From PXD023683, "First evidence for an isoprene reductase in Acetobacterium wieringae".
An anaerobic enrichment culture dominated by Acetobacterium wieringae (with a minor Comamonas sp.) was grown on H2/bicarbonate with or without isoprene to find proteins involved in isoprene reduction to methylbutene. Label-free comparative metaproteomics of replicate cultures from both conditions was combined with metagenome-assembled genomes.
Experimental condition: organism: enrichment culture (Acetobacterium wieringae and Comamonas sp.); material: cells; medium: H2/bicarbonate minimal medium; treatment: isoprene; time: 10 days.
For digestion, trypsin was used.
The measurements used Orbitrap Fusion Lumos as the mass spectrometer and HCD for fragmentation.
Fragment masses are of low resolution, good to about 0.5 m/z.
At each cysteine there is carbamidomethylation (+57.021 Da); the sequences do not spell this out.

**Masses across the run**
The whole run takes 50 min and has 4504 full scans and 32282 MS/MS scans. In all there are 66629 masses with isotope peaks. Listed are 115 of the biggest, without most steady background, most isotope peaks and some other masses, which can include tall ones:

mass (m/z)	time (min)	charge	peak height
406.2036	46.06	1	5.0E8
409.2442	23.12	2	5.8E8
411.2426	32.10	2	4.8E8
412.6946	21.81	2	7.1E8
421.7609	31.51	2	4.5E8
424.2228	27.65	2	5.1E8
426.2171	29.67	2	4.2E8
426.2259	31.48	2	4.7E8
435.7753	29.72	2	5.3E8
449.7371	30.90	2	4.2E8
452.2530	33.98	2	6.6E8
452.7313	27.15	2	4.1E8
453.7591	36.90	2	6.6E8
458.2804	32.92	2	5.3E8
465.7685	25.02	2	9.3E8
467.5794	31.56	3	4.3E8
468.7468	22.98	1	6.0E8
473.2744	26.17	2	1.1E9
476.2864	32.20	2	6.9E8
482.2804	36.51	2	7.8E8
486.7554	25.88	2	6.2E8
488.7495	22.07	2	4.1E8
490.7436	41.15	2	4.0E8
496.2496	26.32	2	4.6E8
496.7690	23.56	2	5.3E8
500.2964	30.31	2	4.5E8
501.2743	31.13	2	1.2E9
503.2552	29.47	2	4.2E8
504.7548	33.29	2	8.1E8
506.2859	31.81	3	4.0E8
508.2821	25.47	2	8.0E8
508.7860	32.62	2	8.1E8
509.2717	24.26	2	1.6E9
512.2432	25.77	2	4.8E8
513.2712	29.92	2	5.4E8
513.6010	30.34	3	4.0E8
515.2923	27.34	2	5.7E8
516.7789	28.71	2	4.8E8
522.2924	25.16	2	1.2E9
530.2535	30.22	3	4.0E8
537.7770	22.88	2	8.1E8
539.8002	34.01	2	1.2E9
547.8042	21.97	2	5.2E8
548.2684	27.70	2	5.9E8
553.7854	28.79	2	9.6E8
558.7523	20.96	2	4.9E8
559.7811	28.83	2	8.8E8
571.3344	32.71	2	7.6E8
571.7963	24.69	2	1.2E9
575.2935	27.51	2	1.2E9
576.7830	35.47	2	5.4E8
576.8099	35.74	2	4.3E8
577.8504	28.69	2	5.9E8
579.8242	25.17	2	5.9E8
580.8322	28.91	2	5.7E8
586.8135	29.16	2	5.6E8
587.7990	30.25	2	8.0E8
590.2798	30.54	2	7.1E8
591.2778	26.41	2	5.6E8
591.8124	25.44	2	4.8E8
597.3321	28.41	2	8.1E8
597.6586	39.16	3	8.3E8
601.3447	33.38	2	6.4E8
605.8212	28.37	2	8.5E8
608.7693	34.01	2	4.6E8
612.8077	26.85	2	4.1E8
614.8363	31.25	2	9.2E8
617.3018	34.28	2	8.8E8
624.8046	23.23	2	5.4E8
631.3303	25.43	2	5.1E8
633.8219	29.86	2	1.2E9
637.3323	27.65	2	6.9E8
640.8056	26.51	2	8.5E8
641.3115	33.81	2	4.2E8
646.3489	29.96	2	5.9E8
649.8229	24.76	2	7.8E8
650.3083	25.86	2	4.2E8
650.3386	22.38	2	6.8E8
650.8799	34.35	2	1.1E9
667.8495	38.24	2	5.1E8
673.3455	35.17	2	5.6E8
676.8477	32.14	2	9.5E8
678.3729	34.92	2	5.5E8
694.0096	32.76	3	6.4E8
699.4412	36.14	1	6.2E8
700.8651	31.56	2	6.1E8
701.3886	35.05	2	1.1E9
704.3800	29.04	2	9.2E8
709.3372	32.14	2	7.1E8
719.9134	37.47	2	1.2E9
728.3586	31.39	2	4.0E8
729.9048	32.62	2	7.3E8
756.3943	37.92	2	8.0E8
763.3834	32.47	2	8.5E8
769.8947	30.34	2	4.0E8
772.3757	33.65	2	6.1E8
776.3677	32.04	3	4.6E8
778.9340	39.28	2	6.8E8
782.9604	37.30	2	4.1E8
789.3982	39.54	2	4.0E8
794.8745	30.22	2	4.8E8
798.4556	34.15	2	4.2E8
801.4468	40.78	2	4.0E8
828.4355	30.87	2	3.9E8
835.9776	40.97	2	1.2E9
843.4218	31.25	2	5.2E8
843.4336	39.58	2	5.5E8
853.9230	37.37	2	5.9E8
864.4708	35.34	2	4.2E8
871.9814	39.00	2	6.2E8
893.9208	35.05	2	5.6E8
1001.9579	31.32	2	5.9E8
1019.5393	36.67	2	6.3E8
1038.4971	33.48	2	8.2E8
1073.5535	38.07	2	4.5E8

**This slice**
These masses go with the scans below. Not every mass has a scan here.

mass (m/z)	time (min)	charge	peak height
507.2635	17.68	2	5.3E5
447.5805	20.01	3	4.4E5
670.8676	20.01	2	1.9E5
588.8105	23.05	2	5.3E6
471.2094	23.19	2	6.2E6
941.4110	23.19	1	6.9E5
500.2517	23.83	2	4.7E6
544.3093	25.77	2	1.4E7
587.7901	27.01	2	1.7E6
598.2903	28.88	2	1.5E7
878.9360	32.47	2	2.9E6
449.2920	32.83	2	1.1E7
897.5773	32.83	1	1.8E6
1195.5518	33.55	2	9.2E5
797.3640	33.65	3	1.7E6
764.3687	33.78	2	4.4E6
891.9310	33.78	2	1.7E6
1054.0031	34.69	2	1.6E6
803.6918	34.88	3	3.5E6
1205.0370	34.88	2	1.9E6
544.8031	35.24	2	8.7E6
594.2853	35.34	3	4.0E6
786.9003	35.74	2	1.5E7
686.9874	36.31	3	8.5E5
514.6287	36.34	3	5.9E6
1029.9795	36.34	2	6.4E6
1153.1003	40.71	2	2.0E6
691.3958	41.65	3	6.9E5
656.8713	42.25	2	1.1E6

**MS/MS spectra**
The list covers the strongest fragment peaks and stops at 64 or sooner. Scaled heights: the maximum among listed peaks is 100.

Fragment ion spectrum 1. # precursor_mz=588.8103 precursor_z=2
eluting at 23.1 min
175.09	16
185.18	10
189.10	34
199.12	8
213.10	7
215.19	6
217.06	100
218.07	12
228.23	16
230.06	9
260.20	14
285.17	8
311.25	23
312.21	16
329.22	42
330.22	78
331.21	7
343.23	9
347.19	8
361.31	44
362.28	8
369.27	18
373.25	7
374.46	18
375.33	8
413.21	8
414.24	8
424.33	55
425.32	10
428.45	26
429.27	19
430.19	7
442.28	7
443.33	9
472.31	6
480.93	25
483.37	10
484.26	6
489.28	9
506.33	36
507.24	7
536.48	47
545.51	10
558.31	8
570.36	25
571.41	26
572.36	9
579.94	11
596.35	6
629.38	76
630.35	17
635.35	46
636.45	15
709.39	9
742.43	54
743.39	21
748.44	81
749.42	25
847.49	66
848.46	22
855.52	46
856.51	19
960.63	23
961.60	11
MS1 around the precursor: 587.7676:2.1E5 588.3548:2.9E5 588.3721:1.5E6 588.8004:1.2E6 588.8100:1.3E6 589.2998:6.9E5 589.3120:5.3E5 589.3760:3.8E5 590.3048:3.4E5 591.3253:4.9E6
Possible sequences:
1. SEIVIEHGHR: very high
What each peak is: {"y1": 175.09, "a2": 189.10, "b2-H2O": 199.12, "b2": 217.06, "y2 or b3-H2O": 312.21, "b3": 330.22, "y3": 369.27, "y7 2+": 424.33, "b4": 429.27, "b4 M+1": 430.19, "y8 2+": 480.93, "y4-NH3": 489.28, "y4": 506.33, "y4 M+1": 507.24, "y9 2+": 545.51, "p-H2O 2+": 579.94, "y5": 635.35, "y5 M+1": 636.45, "y6": 748.44, "y6 M+1": 749.42, "y7": 847.49, "y7 M+1": 848.46, "y8": 960.63, "y8 M+1": 961.60}

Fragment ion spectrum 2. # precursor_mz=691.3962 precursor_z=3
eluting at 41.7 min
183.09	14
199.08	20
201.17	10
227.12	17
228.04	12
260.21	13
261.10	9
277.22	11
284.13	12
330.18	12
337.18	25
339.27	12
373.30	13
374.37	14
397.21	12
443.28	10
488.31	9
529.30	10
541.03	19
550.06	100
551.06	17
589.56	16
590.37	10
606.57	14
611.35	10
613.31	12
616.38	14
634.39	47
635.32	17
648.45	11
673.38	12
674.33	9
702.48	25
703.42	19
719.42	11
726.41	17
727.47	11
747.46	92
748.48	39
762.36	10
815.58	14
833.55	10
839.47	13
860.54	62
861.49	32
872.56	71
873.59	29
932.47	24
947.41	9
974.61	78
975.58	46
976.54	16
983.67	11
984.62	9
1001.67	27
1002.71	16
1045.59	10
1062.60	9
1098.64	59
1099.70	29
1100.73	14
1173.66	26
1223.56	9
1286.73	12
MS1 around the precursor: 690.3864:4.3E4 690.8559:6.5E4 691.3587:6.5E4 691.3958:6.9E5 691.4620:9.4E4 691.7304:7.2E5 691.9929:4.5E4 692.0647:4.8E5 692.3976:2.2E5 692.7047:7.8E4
Possible sequences:
1. AGAHPTVLLNPEGLSEILLK: very high
What each peak is: {"y2": 260.21, "b4": 337.18, "y3": 373.30, "b8 2+": 374.37, "y10-H2O 2+": 541.03, "y10 2+": 550.06, "b7-H2O": 616.38, "b7": 634.39, "b7 M+1": 635.32, "y6": 702.48, "a8": 719.42, "b8": 747.46, "b8 M+1": 748.48, "y7": 815.58, "b9": 860.54, "b9 M+1": 861.49, "y8": 872.56, "y8 M+1": 873.59, "b10": 974.61, "b10 M+1": 975.58, "y9": 1001.67, "y9 M+1": 1002.71, "y10": 1098.64, "y10 M+1": 1099.70}

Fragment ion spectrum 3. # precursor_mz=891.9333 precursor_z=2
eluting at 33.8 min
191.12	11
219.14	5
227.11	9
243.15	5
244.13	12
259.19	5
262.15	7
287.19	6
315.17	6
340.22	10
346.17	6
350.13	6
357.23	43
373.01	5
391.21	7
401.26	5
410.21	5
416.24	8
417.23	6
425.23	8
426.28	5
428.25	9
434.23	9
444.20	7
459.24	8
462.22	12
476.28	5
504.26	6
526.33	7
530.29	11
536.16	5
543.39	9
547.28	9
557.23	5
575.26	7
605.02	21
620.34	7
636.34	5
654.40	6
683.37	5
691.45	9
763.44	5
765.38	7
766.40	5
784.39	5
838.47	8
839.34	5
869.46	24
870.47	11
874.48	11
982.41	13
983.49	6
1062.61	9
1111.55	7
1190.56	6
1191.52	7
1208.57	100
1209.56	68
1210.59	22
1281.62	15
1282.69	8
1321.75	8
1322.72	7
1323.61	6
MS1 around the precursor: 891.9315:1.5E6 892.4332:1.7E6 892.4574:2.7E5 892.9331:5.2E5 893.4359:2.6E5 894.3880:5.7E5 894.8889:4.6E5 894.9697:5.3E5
Possible sequences:
1. AFGGELPEISQQTYDK: very high
What each peak is: {"a2": 191.12, "b2": 219.14, "y2-H2O": 244.13, "y2": 262.15, "b4-H2O": 315.17, "y3": 425.23, "a5": 434.23, "b5-H2O": 444.20, "b5": 462.22, "y4": 526.33, "a6": 547.28, "b6-H2O": 557.23, "b6": 575.26, "y10 2+": 605.02, "y5-H2O": 636.34, "y6-NH3": 765.38, "b8-NH3": 784.39, "y7": 869.46, "y7 M+1": 870.47, "y8": 982.41, "y10-H2O": 1190.56, "y10-NH3": 1191.52, "y10": 1208.57, "y10 M+1": 1209.56, "y11": 1321.75, "y11 M+1": 1322.72}

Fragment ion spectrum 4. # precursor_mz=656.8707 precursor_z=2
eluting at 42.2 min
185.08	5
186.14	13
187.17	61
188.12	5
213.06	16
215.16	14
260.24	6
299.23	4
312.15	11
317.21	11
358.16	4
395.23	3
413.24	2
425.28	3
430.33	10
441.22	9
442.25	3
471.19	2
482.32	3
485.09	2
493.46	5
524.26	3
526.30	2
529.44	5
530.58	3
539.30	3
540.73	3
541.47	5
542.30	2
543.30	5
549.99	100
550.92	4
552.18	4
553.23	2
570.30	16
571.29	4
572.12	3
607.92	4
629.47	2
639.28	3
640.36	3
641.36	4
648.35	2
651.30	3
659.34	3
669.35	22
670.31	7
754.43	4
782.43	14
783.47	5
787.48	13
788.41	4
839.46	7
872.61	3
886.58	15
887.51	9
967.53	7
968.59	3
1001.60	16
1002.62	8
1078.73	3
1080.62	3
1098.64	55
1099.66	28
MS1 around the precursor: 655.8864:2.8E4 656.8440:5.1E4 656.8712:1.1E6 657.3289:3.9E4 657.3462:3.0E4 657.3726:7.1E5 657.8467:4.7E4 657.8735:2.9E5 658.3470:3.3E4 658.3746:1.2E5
Possible sequences:
1. TLPDVEEVLGKL: high
What each peak is: {"a2": 187.17, "b2": 215.16, "y2": 260.24, "y3-H2O": 299.23, "b3": 312.15, "y3": 317.21, "y4-NH3": 413.24, "y4": 430.33, "b5": 526.30, "y5": 529.44, "y10 2+": 549.99, "y6-NH3": 641.36, "y7": 787.48, "y7 M+1": 788.41, "y8": 886.58, "y8 M+1": 887.51, "y9": 1001.60, "y9 M+1": 1002.62, "y10-H2O": 1080.62, "y10": 1098.64, "y10 M+1": 1099.66}

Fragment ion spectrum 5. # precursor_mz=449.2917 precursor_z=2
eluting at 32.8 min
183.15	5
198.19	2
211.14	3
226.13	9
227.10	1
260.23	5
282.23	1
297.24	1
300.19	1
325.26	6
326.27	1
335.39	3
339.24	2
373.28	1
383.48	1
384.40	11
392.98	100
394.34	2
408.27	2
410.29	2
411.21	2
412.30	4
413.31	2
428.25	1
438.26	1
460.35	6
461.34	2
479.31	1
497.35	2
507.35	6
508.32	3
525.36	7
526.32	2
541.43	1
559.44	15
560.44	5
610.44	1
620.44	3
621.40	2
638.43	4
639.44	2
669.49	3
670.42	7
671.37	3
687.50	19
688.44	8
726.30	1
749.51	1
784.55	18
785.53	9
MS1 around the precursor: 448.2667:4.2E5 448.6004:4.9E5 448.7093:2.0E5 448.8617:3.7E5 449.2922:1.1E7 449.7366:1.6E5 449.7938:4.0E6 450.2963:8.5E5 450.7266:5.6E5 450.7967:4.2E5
Possible sequences:
1. LPQVSIIK: very high
What each peak is: {"a2": 183.15, "b2": 211.14, "y2": 260.23, "y7 2+": 392.98, "a4": 410.29, "y4": 460.35, "y4 M+1": 461.34, "b5-H2O": 507.35, "b5": 525.36, "b5 M+1": 526.32, "y5": 559.44, "y5 M+1": 560.44, "b6-H2O": 620.44, "b6": 638.43, "b6 M+1": 639.44, "y6-H2O": 669.49, "y6-NH3": 670.42, "y6-NH3 M+1": 671.37, "y6": 687.50, "y6 M+1": 688.44, "y7": 784.55, "y7 M+1": 785.53}

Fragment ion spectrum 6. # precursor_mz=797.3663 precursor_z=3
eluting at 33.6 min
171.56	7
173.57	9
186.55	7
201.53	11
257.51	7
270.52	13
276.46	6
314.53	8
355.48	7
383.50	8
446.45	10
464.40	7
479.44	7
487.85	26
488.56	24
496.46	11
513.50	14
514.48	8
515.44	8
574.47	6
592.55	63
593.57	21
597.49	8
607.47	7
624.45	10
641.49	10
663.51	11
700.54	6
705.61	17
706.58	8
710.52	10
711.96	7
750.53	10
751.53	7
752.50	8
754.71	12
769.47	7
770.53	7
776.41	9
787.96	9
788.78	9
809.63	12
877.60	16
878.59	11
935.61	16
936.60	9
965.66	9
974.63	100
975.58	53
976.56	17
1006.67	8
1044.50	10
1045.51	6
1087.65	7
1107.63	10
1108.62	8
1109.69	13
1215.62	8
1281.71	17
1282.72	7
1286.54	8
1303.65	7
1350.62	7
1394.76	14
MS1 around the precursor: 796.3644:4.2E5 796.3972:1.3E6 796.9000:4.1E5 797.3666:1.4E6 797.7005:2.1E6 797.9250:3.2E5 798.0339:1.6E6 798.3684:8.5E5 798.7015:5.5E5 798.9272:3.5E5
Possible sequences:
1. GQNNVQGACDMGALPGDLPGYQK: very high
What each peak is: {"y9 2+": 487.85, "b5-NH3": 496.46, "b5": 513.50, "y5-H2O": 574.47, "y5": 592.55, "y5 M+1": 593.57, "b6-NH3": 624.45, "b6": 641.49, "y6": 705.61, "y6 M+1": 706.58, "b8-NH3": 752.50, "b8": 769.47, "y8": 877.60, "y8 M+1": 878.59, "y9": 974.63, "y9 M+1": 975.58, "b10": 1044.50, "b10 M+1": 1045.51, "y10": 1087.65, "b12-NH3": 1215.62, "b13": 1303.65}

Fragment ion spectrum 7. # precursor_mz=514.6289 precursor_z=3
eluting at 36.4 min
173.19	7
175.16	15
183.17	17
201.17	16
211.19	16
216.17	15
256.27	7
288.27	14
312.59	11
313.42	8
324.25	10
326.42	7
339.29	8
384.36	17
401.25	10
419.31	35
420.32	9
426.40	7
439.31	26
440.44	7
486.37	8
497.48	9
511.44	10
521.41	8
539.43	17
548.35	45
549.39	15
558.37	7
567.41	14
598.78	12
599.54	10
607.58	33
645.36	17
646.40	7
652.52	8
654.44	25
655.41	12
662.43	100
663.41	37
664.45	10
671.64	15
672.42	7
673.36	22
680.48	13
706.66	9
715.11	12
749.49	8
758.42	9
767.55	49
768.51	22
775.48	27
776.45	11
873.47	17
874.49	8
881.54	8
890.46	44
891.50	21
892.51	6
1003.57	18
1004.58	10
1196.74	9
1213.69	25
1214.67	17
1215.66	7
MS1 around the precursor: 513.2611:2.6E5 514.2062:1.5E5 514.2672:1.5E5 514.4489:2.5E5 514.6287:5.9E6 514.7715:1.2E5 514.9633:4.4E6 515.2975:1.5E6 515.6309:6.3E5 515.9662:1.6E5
Possible sequences:
1. ISKPIIDLNEMIR: very high
What each peak is: {"a2": 173.19, "y1": 175.16, "b2-H2O": 183.17, "b2": 201.17, "y2": 288.27, "b7 2+": 384.36, "y3-H2O": 401.25, "y3": 419.31, "y3 M+1": 420.32, "b4": 426.40, "a5": 511.44, "b5-H2O": 521.41, "b5": 539.43, "y4": 548.35, "y4 M+1": 549.39, "y10 2+": 607.58, "y5-NH3": 645.36, "y5-NH3 M+1": 646.40, "b6": 652.52, "y5": 662.43, "y5 M+1": 663.41, "y11 2+": 671.64, "y12 2+": 715.11, "b7-H2O": 749.49, "y6-NH3": 758.42, "b7": 767.55, "b7 M+1": 768.51, "y6": 775.48, "y6 M+1": 776.45, "y7-NH3": 873.47, "y7-NH3 M+1": 874.49, "y7": 890.46, "y7 M+1": 891.50, "y8": 1003.57, "y8 M+1": 1004.58, "y10-NH3": 1196.74, "y10": 1213.69, "y10 M+1": 1214.67}

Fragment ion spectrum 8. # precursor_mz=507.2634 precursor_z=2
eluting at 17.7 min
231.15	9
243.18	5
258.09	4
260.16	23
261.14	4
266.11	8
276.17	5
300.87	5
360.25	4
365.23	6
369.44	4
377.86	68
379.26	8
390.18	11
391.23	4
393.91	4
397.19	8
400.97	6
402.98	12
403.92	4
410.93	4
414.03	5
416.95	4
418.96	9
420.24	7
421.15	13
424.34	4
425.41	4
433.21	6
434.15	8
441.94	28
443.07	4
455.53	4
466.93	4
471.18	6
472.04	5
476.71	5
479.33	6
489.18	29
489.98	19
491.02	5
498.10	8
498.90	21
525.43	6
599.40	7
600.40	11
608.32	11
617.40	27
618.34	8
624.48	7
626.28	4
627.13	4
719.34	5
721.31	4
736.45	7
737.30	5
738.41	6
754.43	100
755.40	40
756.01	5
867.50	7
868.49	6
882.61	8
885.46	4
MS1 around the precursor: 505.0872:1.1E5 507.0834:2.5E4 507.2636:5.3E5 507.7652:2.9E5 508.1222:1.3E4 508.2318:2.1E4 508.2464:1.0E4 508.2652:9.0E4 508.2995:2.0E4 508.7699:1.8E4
Possible sequences:
1. MKHQVNEK: very high
What each peak is: {"b2-NH3": 243.18, "b2": 260.16, "y2": 276.17, "y6 2+": 377.86, "b3-H2O": 379.26, "y3": 390.18, "y3 M+1": 391.23, "b3": 397.19, "y7 2+": 441.94, "y4": 489.18, "b4": 525.43, "y5-H2O": 599.40, "y5-NH3": 600.40, "y5": 617.40, "y5 M+1": 618.34, "b5": 624.48, "b6-NH3": 721.31, "y6-H2O": 736.45, "b6": 738.41, "y6": 754.43, "y6 M+1": 755.40, "b7": 867.50, "y7": 882.61}

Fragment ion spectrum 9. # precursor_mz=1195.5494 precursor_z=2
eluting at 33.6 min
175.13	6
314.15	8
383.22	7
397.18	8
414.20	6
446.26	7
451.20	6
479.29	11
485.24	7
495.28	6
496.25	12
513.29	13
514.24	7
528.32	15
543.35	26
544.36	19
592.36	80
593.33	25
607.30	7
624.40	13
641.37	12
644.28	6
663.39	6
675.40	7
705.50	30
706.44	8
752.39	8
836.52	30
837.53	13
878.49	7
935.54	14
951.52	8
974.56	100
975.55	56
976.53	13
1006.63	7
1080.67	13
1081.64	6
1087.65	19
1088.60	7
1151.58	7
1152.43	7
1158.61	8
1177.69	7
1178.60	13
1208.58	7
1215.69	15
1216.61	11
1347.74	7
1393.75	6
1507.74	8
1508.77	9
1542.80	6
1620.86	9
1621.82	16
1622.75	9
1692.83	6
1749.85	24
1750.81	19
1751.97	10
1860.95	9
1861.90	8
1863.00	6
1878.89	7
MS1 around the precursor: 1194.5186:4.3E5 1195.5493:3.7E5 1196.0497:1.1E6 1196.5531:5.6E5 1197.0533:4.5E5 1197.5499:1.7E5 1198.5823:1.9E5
The same neutral mass as scan 6, in a different charge state and at about the same time. Shared peaks include that scan's b5, b6, y5, y6, y9 and y10.
Possible sequences:
1. GQNNVQGACDMGALPGDLPGYQK: very high
What each peak is: {"b4-NH3": 397.18, "b4": 414.20, "a5": 485.24, "b5-NH3": 496.25, "b5": 513.29, "y5": 592.36, "y5 M+1": 593.33, "b6-NH3": 624.40, "b6": 641.37, "y6": 705.50, "y6 M+1": 706.44, "b8-NH3": 752.39, "y9": 974.56, "y9 M+1": 975.55, "y10": 1087.65, "y10 M+1": 1088.60, "y11": 1158.61, "y12": 1215.69, "y12 M+1": 1216.61, "a16": 1542.80, "y15": 1621.82, "y15 M+1": 1622.75, "y16": 1692.83, "y17": 1749.85, "y17 M+1": 1750.81, "y18-NH3": 1860.95, "y18-NH3 M+1": 1861.90, "b19-NH3": 1878.89}

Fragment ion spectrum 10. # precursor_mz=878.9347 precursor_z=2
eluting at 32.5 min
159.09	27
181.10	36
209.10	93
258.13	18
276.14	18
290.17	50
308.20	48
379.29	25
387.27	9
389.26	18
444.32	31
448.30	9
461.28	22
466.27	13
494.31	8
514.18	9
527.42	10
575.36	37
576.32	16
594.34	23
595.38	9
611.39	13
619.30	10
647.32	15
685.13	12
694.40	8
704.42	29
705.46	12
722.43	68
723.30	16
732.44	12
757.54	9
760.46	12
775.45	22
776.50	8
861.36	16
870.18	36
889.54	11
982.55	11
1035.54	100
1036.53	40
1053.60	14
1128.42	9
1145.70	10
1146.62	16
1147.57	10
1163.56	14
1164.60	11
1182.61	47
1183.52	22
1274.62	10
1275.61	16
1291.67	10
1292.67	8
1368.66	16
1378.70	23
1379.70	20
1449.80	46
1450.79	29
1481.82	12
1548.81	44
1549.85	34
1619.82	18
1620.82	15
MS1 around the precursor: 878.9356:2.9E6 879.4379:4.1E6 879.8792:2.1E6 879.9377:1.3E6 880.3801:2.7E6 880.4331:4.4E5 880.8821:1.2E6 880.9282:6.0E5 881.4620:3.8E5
Possible sequences:
1. HAVASQQPYAEWLEK: very high
What each peak is: {"Imm-W": 159.09, "a2": 181.10, "b2": 209.10, "y2-H2O": 258.13, "y2": 276.14, "b3-H2O": 290.17, "b3": 308.20, "b4": 379.29, "y3": 389.26, "b5-H2O": 448.30, "b5": 466.27, "b10 2+": 527.42, "y4": 575.36, "b6": 594.34, "b6 M+1": 595.38, "a7": 694.40, "y5": 704.42, "y5 M+1": 705.46, "b7": 722.43, "b7 M+1": 723.30, "y6": 775.45, "y6 M+1": 776.50, "p-H2O 2+": 870.18, "b9": 982.55, "y8": 1035.54, "y8 M+1": 1036.53, "b10": 1053.60, "y9-H2O": 1145.70, "y9-NH3": 1146.62, "y9-NH3 M+1": 1147.57, "y9": 1163.56, "b11": 1182.61, "b11 M+1": 1183.52, "y10-NH3": 1274.62, "y10": 1291.67, "y10 M+1": 1292.67, "b12": 1368.66, "y11": 1378.70, "y11 M+1": 1379.70, "y12": 1449.80, "y12 M+1": 1450.79, "b13": 1481.82, "y13": 1548.81, "y13 M+1": 1549.85, "y14": 1619.82, "y14 M+1": 1620.82}

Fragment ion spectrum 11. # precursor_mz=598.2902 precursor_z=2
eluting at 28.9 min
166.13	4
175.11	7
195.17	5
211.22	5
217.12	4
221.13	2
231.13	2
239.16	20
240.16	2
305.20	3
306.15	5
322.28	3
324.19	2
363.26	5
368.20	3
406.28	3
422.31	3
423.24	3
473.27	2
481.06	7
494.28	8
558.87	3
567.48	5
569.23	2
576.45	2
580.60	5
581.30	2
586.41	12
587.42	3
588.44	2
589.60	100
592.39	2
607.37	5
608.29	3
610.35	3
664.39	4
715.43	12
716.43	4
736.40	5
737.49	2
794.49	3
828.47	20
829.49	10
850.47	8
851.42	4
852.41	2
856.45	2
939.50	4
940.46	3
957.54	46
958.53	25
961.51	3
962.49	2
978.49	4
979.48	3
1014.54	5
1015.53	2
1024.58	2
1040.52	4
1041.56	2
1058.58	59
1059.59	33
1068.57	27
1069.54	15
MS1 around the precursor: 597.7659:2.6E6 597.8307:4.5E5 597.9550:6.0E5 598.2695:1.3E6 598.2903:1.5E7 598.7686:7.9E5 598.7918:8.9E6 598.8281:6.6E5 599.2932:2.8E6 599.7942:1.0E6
Possible sequences:
1. HTEIEYTFR: very high
What each peak is: {"y1": 175.11, "a2": 211.22, "b2-H2O": 221.13, "b2": 239.16, "y2-NH3": 305.20, "y2": 322.28, "b3": 368.20, "y3": 423.24, "y4": 586.41, "y4 M+1": 587.42, "p-H2O 2+": 589.60, "b5-H2O": 592.39, "b5": 610.35, "y5": 715.43, "y5 M+1": 716.43, "y6": 828.47, "y6 M+1": 829.49, "b7-H2O": 856.45, "y7-H2O": 939.50, "y7": 957.54, "y7 M+1": 958.53, "y8-H2O": 1040.52, "y8": 1058.58, "y8 M+1": 1059.59}

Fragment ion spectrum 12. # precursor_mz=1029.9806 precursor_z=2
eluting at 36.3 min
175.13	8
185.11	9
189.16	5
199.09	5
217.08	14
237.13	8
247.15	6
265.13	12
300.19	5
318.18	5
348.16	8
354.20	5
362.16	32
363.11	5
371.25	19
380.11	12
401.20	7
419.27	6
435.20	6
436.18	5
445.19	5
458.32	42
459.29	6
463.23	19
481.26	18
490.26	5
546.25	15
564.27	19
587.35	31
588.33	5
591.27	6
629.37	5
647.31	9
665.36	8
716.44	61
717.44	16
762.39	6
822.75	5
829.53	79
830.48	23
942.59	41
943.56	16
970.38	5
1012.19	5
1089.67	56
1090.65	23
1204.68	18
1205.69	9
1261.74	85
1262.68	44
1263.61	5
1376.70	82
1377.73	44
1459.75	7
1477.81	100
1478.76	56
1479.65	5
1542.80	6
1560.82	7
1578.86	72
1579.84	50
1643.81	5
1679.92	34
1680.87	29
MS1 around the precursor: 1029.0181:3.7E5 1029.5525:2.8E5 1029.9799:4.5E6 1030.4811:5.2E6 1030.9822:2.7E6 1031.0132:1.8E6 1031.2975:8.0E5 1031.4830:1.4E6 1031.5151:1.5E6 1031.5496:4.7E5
Possible sequences:
1. DTYTTTDGDFIIEESPVR: very high
What each peak is: {"y1": 175.13, "a2": 189.16, "b2-H2O": 199.09, "b2": 217.08, "y3-NH3": 354.20, "b3-H2O": 362.16, "b3-H2O M+1": 363.11, "y3": 371.25, "b3": 380.11, "y4": 458.32, "y4 M+1": 459.29, "b4-H2O": 463.23, "b4": 481.26, "b5-H2O": 564.27, "y5": 587.35, "y5 M+1": 588.33, "b6-H2O": 665.36, "y6": 716.44, "y6 M+1": 717.44, "y7": 829.53, "y7 M+1": 830.48, "y8": 942.59, "y8 M+1": 943.56, "b9": 970.38, "y9": 1089.67, "y9 M+1": 1090.65, "y10": 1204.68, "y10 M+1": 1205.69, "y11": 1261.74, "y11 M+1": 1262.68, "y12": 1376.70, "y12 M+1": 1377.73, "y13-H2O": 1459.75, "y13": 1477.81, "y13 M+1": 1478.76, "y14-H2O": 1560.82, "y14": 1578.86, "y14 M+1": 1579.84, "y15": 1679.92, "y15 M+1": 1680.87}

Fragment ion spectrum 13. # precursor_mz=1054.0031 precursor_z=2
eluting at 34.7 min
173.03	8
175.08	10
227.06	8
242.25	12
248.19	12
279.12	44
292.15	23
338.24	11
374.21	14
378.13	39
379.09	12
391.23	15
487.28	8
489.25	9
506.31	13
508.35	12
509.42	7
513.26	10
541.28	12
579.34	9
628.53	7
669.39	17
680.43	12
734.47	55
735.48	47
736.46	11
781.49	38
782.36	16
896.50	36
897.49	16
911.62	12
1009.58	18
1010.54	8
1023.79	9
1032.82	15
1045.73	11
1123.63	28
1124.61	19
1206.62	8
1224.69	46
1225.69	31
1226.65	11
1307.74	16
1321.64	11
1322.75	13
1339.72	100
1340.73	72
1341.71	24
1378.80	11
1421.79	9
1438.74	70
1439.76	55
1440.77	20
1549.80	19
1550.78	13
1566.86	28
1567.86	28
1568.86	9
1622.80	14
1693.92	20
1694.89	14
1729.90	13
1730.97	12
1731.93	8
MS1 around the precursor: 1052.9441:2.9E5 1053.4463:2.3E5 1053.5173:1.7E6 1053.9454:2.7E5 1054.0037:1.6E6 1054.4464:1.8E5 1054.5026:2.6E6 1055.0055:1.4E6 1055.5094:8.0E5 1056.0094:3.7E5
Possible sequences:
1. YDVYQVDTNIDTTQIYR: very high
What each peak is: {"y1": 175.08, "b2": 279.12, "y2": 338.24, "b3": 378.13, "b3 M+1": 379.09, "a4": 513.26, "b4": 541.28, "y4": 579.34, "b5": 669.39, "y5": 680.43, "y6": 781.49, "y6 M+1": 782.36, "y7": 896.50, "y7 M+1": 897.49, "y8": 1009.58, "y8 M+1": 1010.54, "y9": 1123.63, "y9 M+1": 1124.61, "y10-H2O": 1206.62, "y10": 1224.69, "y10 M+1": 1225.69, "y11-H2O": 1321.64, "y11-NH3": 1322.75, "y11": 1339.72, "y11 M+1": 1340.73, "y12-NH3": 1421.79, "y12": 1438.74, "y12 M+1": 1439.76, "y13-NH3": 1549.80, "y13-NH3 M+1": 1550.78, "y13": 1566.86, "y13 M+1": 1567.86, "y14": 1729.90, "y14 M+1": 1730.97}

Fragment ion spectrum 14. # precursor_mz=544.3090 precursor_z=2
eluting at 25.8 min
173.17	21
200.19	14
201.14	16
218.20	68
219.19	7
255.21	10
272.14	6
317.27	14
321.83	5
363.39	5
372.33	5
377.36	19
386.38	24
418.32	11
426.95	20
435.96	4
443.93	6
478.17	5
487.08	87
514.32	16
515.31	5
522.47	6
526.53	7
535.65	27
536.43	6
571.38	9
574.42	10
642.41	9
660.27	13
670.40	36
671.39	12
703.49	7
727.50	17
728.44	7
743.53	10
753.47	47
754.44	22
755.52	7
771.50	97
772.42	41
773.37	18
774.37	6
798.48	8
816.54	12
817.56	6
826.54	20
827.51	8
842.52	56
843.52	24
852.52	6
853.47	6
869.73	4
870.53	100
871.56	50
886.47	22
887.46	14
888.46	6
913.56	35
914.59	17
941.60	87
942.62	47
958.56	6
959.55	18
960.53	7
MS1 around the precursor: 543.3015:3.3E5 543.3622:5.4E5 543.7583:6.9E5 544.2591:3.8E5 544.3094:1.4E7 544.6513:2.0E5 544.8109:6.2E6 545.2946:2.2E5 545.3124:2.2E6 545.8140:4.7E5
Possible sequences:
1. DRLEGVTVAK: very high
What each peak is: {"y2-H2O": 200.19, "y2-NH3": 201.14, "y2": 218.20, "b2-NH3": 255.21, "b2": 272.14, "y3": 317.27, "b7 2+": 386.38, "y4": 418.32, "y9 2+": 487.08, "b4": 514.32, "b4 M+1": 515.31, "p-H2O 2+": 535.65, "b5": 571.38, "y6": 574.42, "a6": 642.41, "b6": 670.40, "b6 M+1": 671.39, "y7": 703.49, "b7-H2O": 753.47, "b7": 771.50, "b7 M+1": 772.42, "y8-H2O": 798.48, "y8": 816.54, "y8 M+1": 817.56, "b8-H2O": 852.52, "b8": 870.53, "b8 M+1": 871.56, "b9": 941.60, "b9 M+1": 942.62}

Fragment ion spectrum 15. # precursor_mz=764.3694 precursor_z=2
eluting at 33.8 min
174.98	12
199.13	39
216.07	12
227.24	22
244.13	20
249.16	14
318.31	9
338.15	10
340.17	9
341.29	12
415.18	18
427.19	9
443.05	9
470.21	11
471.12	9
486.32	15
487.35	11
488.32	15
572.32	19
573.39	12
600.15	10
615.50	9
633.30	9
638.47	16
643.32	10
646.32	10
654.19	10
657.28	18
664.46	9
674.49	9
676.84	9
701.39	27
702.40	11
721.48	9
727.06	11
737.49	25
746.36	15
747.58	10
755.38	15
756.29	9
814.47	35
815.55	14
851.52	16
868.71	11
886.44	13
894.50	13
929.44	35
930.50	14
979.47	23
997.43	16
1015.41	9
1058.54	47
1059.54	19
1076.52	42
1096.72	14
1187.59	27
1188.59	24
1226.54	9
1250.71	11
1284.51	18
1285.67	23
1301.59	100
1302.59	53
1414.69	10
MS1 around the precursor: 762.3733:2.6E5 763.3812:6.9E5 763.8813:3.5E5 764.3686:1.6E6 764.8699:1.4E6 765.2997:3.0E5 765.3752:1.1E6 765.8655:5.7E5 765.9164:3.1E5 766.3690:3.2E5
Possible sequences:
1. IINEEDIEAYYR: very high
What each peak is: {"a2": 199.13, "b2": 227.24, "y2": 338.15, "b3": 341.29, "b4": 470.21, "y4": 572.32, "y5": 701.39, "y5 M+1": 702.40, "p-H2O 2+": 755.38, "y6": 814.47, "y6 M+1": 815.55, "y7": 929.44, "y7 M+1": 930.50, "y8": 1058.54, "y8 M+1": 1059.54, "y9": 1187.59, "y9 M+1": 1188.59, "y10": 1301.59, "y10 M+1": 1302.59, "y11": 1414.69}

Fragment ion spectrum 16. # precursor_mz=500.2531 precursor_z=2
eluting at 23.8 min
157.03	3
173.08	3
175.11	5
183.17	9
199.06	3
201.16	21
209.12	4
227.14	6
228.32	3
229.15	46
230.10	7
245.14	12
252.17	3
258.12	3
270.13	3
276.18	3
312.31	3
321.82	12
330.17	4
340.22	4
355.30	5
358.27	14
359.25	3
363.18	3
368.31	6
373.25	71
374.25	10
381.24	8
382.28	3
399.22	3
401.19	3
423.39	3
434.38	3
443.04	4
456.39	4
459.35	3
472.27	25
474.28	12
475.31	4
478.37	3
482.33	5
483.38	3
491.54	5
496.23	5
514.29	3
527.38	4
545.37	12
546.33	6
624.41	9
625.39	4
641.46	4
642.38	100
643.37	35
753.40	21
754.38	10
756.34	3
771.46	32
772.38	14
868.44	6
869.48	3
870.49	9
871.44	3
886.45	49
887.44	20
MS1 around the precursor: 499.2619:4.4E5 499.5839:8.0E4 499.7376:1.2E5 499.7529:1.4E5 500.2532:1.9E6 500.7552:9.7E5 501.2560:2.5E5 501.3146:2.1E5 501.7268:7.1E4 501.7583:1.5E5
Possible sequences:
1. LDEPATPEK: very high
What each peak is: {"a2": 201.16, "b2": 229.15, "y2": 276.18, "y6 2+": 321.82, "a3": 330.17, "b3-H2O": 340.22, "y3-H2O": 355.30, "b3": 358.27, "b3 M+1": 359.25, "y3": 373.25, "y3 M+1": 374.25, "y4": 474.28, "y4 M+1": 475.31, "y5-H2O": 527.38, "y5": 545.37, "y5 M+1": 546.33, "y6-H2O": 624.41, "y6": 642.38, "y6 M+1": 643.37, "y7-H2O": 753.40, "y7": 771.46, "y7 M+1": 772.38, "y8-H2O": 868.44, "y8": 886.45, "y8 M+1": 887.44}

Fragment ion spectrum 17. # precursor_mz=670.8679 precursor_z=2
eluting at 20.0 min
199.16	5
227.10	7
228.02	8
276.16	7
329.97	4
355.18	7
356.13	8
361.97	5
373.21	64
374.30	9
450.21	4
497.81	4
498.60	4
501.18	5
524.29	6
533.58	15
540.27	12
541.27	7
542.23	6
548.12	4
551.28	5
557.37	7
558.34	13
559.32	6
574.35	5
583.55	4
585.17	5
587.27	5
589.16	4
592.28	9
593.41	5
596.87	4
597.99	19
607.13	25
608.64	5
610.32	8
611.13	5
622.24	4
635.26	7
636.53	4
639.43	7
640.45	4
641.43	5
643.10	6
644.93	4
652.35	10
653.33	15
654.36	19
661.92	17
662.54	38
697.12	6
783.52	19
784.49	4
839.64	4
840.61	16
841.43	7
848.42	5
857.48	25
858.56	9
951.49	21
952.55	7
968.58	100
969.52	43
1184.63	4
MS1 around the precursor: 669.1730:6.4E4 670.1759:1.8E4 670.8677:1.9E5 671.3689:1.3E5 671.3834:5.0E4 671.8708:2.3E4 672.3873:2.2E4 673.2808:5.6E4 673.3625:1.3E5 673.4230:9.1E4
Possible sequences:
1. RAQALNEGKPEK: very high
What each peak is: {"b2": 228.02, "y2": 276.16, "y3-H2O": 355.18, "y3": 373.21, "y3 M+1": 374.30, "y4": 501.18, "b10 2+": 533.58, "b5": 540.27, "y10 2+": 557.37, "y5": 558.34, "y5 M+1": 559.32, "b11 2+": 597.99, "b6": 654.36, "p-H2O 2+": 661.92, "b7": 783.52, "b8": 840.61, "b8 M+1": 841.43, "b9-NH3": 951.49, "b9-NH3 M+1": 952.55, "b9": 968.58, "b9 M+1": 969.52, "y11": 1184.63}

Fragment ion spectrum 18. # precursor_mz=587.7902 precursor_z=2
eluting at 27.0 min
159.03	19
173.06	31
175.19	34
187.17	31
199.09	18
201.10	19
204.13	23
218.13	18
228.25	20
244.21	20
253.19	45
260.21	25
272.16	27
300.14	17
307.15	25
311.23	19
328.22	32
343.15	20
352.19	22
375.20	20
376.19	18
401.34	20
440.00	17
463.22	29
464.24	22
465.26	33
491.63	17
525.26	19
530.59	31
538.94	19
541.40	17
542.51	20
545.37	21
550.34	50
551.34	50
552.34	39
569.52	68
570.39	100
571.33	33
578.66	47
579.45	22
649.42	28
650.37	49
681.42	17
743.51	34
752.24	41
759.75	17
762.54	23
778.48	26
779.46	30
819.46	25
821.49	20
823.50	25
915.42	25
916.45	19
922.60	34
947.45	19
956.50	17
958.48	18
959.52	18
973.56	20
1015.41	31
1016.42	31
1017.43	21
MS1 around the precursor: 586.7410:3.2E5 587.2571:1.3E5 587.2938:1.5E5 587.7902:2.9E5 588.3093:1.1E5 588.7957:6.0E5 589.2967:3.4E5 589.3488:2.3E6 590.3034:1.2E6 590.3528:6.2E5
Possible sequences:
1. DHVEAEAYIK: very high
What each peak is: {"b2": 253.19, "y2": 260.21, "b3": 352.19, "b4-H2O": 463.22, "y9 2+": 530.59, "p-H2O 2+": 578.66, "b6": 681.42, "b7": 752.24, "y7": 823.50, "b8": 915.42, "b8 M+1": 916.45, "y8": 922.60}

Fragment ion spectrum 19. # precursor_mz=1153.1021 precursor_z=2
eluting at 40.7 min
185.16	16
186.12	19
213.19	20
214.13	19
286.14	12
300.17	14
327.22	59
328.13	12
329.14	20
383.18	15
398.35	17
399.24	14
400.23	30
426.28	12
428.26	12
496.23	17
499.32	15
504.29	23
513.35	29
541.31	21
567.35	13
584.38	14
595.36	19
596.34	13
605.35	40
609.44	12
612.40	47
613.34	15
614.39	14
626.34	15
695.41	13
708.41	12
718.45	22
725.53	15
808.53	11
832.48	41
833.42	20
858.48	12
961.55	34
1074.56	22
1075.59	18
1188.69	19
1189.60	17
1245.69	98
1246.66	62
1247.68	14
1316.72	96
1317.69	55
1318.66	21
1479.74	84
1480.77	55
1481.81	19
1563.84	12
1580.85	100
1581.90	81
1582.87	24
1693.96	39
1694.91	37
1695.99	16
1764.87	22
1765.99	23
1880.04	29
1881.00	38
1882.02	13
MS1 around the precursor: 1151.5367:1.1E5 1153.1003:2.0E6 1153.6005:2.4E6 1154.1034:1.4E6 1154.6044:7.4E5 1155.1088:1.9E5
Possible sequences:
1. IVNVDALTYAGNLENLTDIEK: very high
What each peak is: {"a2": 185.16, "b2": 213.19, "b3": 327.22, "a4": 398.35, "b4": 426.28, "y4": 504.29, "a5": 513.35, "b5": 541.31, "a6": 584.38, "b6-NH3": 595.36, "y5": 605.35, "b6": 612.40, "b6 M+1": 613.34, "b7-NH3": 708.41, "y6": 718.45, "b7": 725.53, "b8-H2O": 808.53, "y7": 832.48, "y7 M+1": 833.42, "y8": 961.55, "y9": 1074.56, "y9 M+1": 1075.59, "y10": 1188.69, "y10 M+1": 1189.60, "y11": 1245.69, "y11 M+1": 1246.66, "y12": 1316.72, "y12 M+1": 1317.69, "y13": 1479.74, "y13 M+1": 1480.77, "y14-NH3": 1563.84, "y14": 1580.85, "y14 M+1": 1581.90, "y15": 1693.96, "y15 M+1": 1694.91, "y16": 1764.87, "y16 M+1": 1765.99, "y17": 1880.04, "y17 M+1": 1881.00}

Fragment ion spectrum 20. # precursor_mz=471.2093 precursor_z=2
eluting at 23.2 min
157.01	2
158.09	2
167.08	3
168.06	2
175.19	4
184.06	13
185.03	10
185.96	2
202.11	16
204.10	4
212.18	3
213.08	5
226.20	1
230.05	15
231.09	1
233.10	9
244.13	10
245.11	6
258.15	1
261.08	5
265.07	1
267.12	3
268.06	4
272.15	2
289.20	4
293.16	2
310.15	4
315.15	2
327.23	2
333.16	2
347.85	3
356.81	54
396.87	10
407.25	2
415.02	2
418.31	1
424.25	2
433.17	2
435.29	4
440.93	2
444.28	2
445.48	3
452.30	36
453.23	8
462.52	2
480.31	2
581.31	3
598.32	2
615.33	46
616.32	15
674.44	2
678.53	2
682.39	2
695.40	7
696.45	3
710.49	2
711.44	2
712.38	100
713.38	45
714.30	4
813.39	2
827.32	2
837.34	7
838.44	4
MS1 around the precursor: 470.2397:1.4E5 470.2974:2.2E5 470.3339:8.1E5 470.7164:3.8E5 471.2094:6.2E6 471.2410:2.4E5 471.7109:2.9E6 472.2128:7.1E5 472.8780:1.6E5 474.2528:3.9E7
Possible sequences:
1. NDPYYNR: very high
What each peak is: {"y1-NH3": 158.09, "y1": 175.19, "a2": 202.11, "b2-H2O": 212.18, "b2-NH3": 213.08, "b2": 230.05, "y2": 289.20, "b3-NH3": 310.15, "y5 2+": 356.81, "y3-NH3": 435.29, "y3": 452.30, "y3 M+1": 453.23, "y4-NH3": 598.32, "y4": 615.33, "y4 M+1": 616.32, "y5-NH3": 695.40, "y5-NH3 M+1": 696.45, "y5": 712.38, "y5 M+1": 713.38, "y6": 827.32}

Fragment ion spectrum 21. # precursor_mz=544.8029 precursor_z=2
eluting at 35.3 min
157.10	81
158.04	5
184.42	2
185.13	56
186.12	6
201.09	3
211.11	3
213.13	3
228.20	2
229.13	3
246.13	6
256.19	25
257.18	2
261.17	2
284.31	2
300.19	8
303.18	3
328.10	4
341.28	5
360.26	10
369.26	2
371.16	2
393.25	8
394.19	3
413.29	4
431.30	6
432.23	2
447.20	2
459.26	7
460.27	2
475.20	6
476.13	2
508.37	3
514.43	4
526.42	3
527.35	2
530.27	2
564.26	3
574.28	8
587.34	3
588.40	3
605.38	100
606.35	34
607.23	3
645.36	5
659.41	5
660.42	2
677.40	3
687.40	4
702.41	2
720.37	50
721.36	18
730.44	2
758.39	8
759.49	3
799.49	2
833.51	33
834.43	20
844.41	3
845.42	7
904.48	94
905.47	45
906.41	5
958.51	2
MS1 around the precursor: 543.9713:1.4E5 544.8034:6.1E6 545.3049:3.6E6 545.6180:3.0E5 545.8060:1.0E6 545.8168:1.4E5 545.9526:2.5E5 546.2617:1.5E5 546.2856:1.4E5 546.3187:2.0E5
Possible sequences:
1. ALAIDPDFVK: very high
What each peak is: {"a2": 157.10, "b2": 185.13, "y2-NH3": 229.13, "y2": 246.13, "b3": 256.19, "y5 2+": 303.18, "a4": 341.28, "b4": 369.26, "y3": 393.25, "y3 M+1": 394.19, "y4": 508.37, "y5-H2O": 587.34, "y5": 605.38, "y5 M+1": 606.35, "y6-H2O": 702.41, "y6": 720.37, "y6 M+1": 721.36, "y7": 833.51, "y7 M+1": 834.43, "y8": 904.48, "y8 M+1": 905.47}

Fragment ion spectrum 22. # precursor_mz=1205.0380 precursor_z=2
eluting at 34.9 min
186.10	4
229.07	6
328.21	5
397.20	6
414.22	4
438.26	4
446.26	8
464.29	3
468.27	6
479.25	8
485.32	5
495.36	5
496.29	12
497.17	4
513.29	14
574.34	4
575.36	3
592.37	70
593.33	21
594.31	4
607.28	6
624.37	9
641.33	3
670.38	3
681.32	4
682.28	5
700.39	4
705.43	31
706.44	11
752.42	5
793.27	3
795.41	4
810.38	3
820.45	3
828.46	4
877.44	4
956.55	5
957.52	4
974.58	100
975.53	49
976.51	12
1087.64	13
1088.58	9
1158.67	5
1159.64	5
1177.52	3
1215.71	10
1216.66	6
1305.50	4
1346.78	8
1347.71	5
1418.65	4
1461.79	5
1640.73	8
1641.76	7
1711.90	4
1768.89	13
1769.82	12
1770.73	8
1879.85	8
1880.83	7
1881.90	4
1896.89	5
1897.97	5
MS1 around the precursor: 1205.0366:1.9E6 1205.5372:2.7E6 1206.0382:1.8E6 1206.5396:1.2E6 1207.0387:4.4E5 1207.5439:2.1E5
Possible sequences:
1. GQNNVQ(deam)GACDM(ox)GALPGDLPGYQK picked at isotope +2: high
What each peak is: {"b2": 186.10, "b4-NH3": 397.20, "b4": 414.22, "y3": 438.26, "a5": 485.32, "b5-NH3": 496.29, "b5-NH3 M+1": 497.17, "b5": 513.29, "y5-H2O": 574.34, "y5": 592.37, "y5 M+1": 593.33, "b6-H2O": 624.37, "b7-H2O": 681.32, "b7-NH3": 682.28, "y6": 705.43, "y6 M+1": 706.44, "b8-H2O": 752.42, "y15-H2O 2+": 810.38, "y7": 820.45, "y8": 877.44, "y9-H2O": 956.55, "y9": 974.58, "y9 M+1": 975.53, "y10": 1087.64, "y10 M+1": 1088.58, "y11": 1158.67, "y11 M+1": 1159.64, "y12": 1215.71, "y12 M+1": 1216.66}

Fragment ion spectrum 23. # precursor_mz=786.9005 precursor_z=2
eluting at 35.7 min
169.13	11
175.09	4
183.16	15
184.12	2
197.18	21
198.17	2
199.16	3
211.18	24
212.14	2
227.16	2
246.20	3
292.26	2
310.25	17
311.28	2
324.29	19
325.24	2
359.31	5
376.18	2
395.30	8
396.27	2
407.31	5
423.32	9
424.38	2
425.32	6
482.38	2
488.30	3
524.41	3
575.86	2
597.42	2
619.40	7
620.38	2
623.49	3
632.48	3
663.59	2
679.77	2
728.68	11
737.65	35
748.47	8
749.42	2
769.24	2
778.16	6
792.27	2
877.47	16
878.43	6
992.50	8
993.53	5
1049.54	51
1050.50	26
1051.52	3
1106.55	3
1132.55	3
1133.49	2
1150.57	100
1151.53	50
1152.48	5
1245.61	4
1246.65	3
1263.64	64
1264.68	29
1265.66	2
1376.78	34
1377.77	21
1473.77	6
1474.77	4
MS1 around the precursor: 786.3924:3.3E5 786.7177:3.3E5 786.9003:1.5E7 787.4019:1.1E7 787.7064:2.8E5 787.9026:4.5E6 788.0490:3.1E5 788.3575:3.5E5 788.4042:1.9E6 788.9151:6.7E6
Possible sequences:
1. VPLLTGDEEMELAR: very high
What each peak is: {"a2": 169.13, "y1": 175.09, "b2": 197.18, "y2": 246.20, "b3-H2O": 292.26, "b3": 310.25, "y3": 359.31, "a4": 395.30, "b4": 423.32, "b4 M+1": 424.38, "y4": 488.30, "b5": 524.41, "y5": 619.40, "y5 M+1": 620.38, "y11-H2O 2+": 623.49, "y11 2+": 632.48, "y13-H2O 2+": 728.68, "y13 2+": 737.65, "y6": 748.47, "y6 M+1": 749.42, "p-H2O 2+": 778.16, "y7": 877.47, "y7 M+1": 878.43, "y8": 992.50, "y8 M+1": 993.53, "y9": 1049.54, "y9 M+1": 1050.50, "y10-H2O": 1132.55, "y10": 1150.57, "y10 M+1": 1151.53, "y11-H2O": 1245.61, "y11": 1263.64, "y11 M+1": 1264.68, "y12": 1376.78, "y12 M+1": 1377.77, "y13": 1473.77, "y13 M+1": 1474.77}

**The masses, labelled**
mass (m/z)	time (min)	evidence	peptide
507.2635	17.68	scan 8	MKHQVNEK
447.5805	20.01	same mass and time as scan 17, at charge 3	RAQALNEGKPEK
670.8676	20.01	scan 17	RAQALNEGKPEK
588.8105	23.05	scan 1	SEIVIEHGHR
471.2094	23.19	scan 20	NDPYYNR
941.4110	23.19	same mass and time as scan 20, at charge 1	NDPYYNR
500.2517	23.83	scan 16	LDEPATPEK
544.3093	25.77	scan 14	DRLEGVTVAK
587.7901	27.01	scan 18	DHVEAEAYIK
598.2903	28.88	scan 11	HTEIEYTFR
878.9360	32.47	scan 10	HAVASQQPYAEWLEK
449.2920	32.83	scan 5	LPQVSIIK
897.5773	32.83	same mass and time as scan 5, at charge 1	LPQVSIIK
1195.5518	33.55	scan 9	GQNNVQGACDMGALPGDLPGYQK
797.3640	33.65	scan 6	GQNNVQGACDMGALPGDLPGYQK
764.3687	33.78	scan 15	IINEEDIEAYYR
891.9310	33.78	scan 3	AFGGELPEISQQTYDK
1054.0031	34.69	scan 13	YDVYQVDTNIDTTQIYR
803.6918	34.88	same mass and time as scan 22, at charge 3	GQNNVQ(deam)GACDM(ox)GALPGDLPGYQK picked at isotope +2
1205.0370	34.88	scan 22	GQNNVQ(deam)GACDM(ox)GALPGDLPGYQK picked at isotope +2
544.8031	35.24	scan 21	ALAIDPDFVK
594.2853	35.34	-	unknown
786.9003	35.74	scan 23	VPLLTGDEEMELAR
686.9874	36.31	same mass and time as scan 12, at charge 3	DTYTTTDGDFIIEESPVR
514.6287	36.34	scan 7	ISKPIIDLNEMIR
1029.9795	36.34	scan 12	DTYTTTDGDFIIEESPVR
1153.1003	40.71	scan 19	IVNVDALTYAGNLENLTDIEK
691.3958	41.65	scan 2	AGAHPTVLLNPEGLSEILLK
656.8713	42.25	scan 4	TLPDVEEVLGKL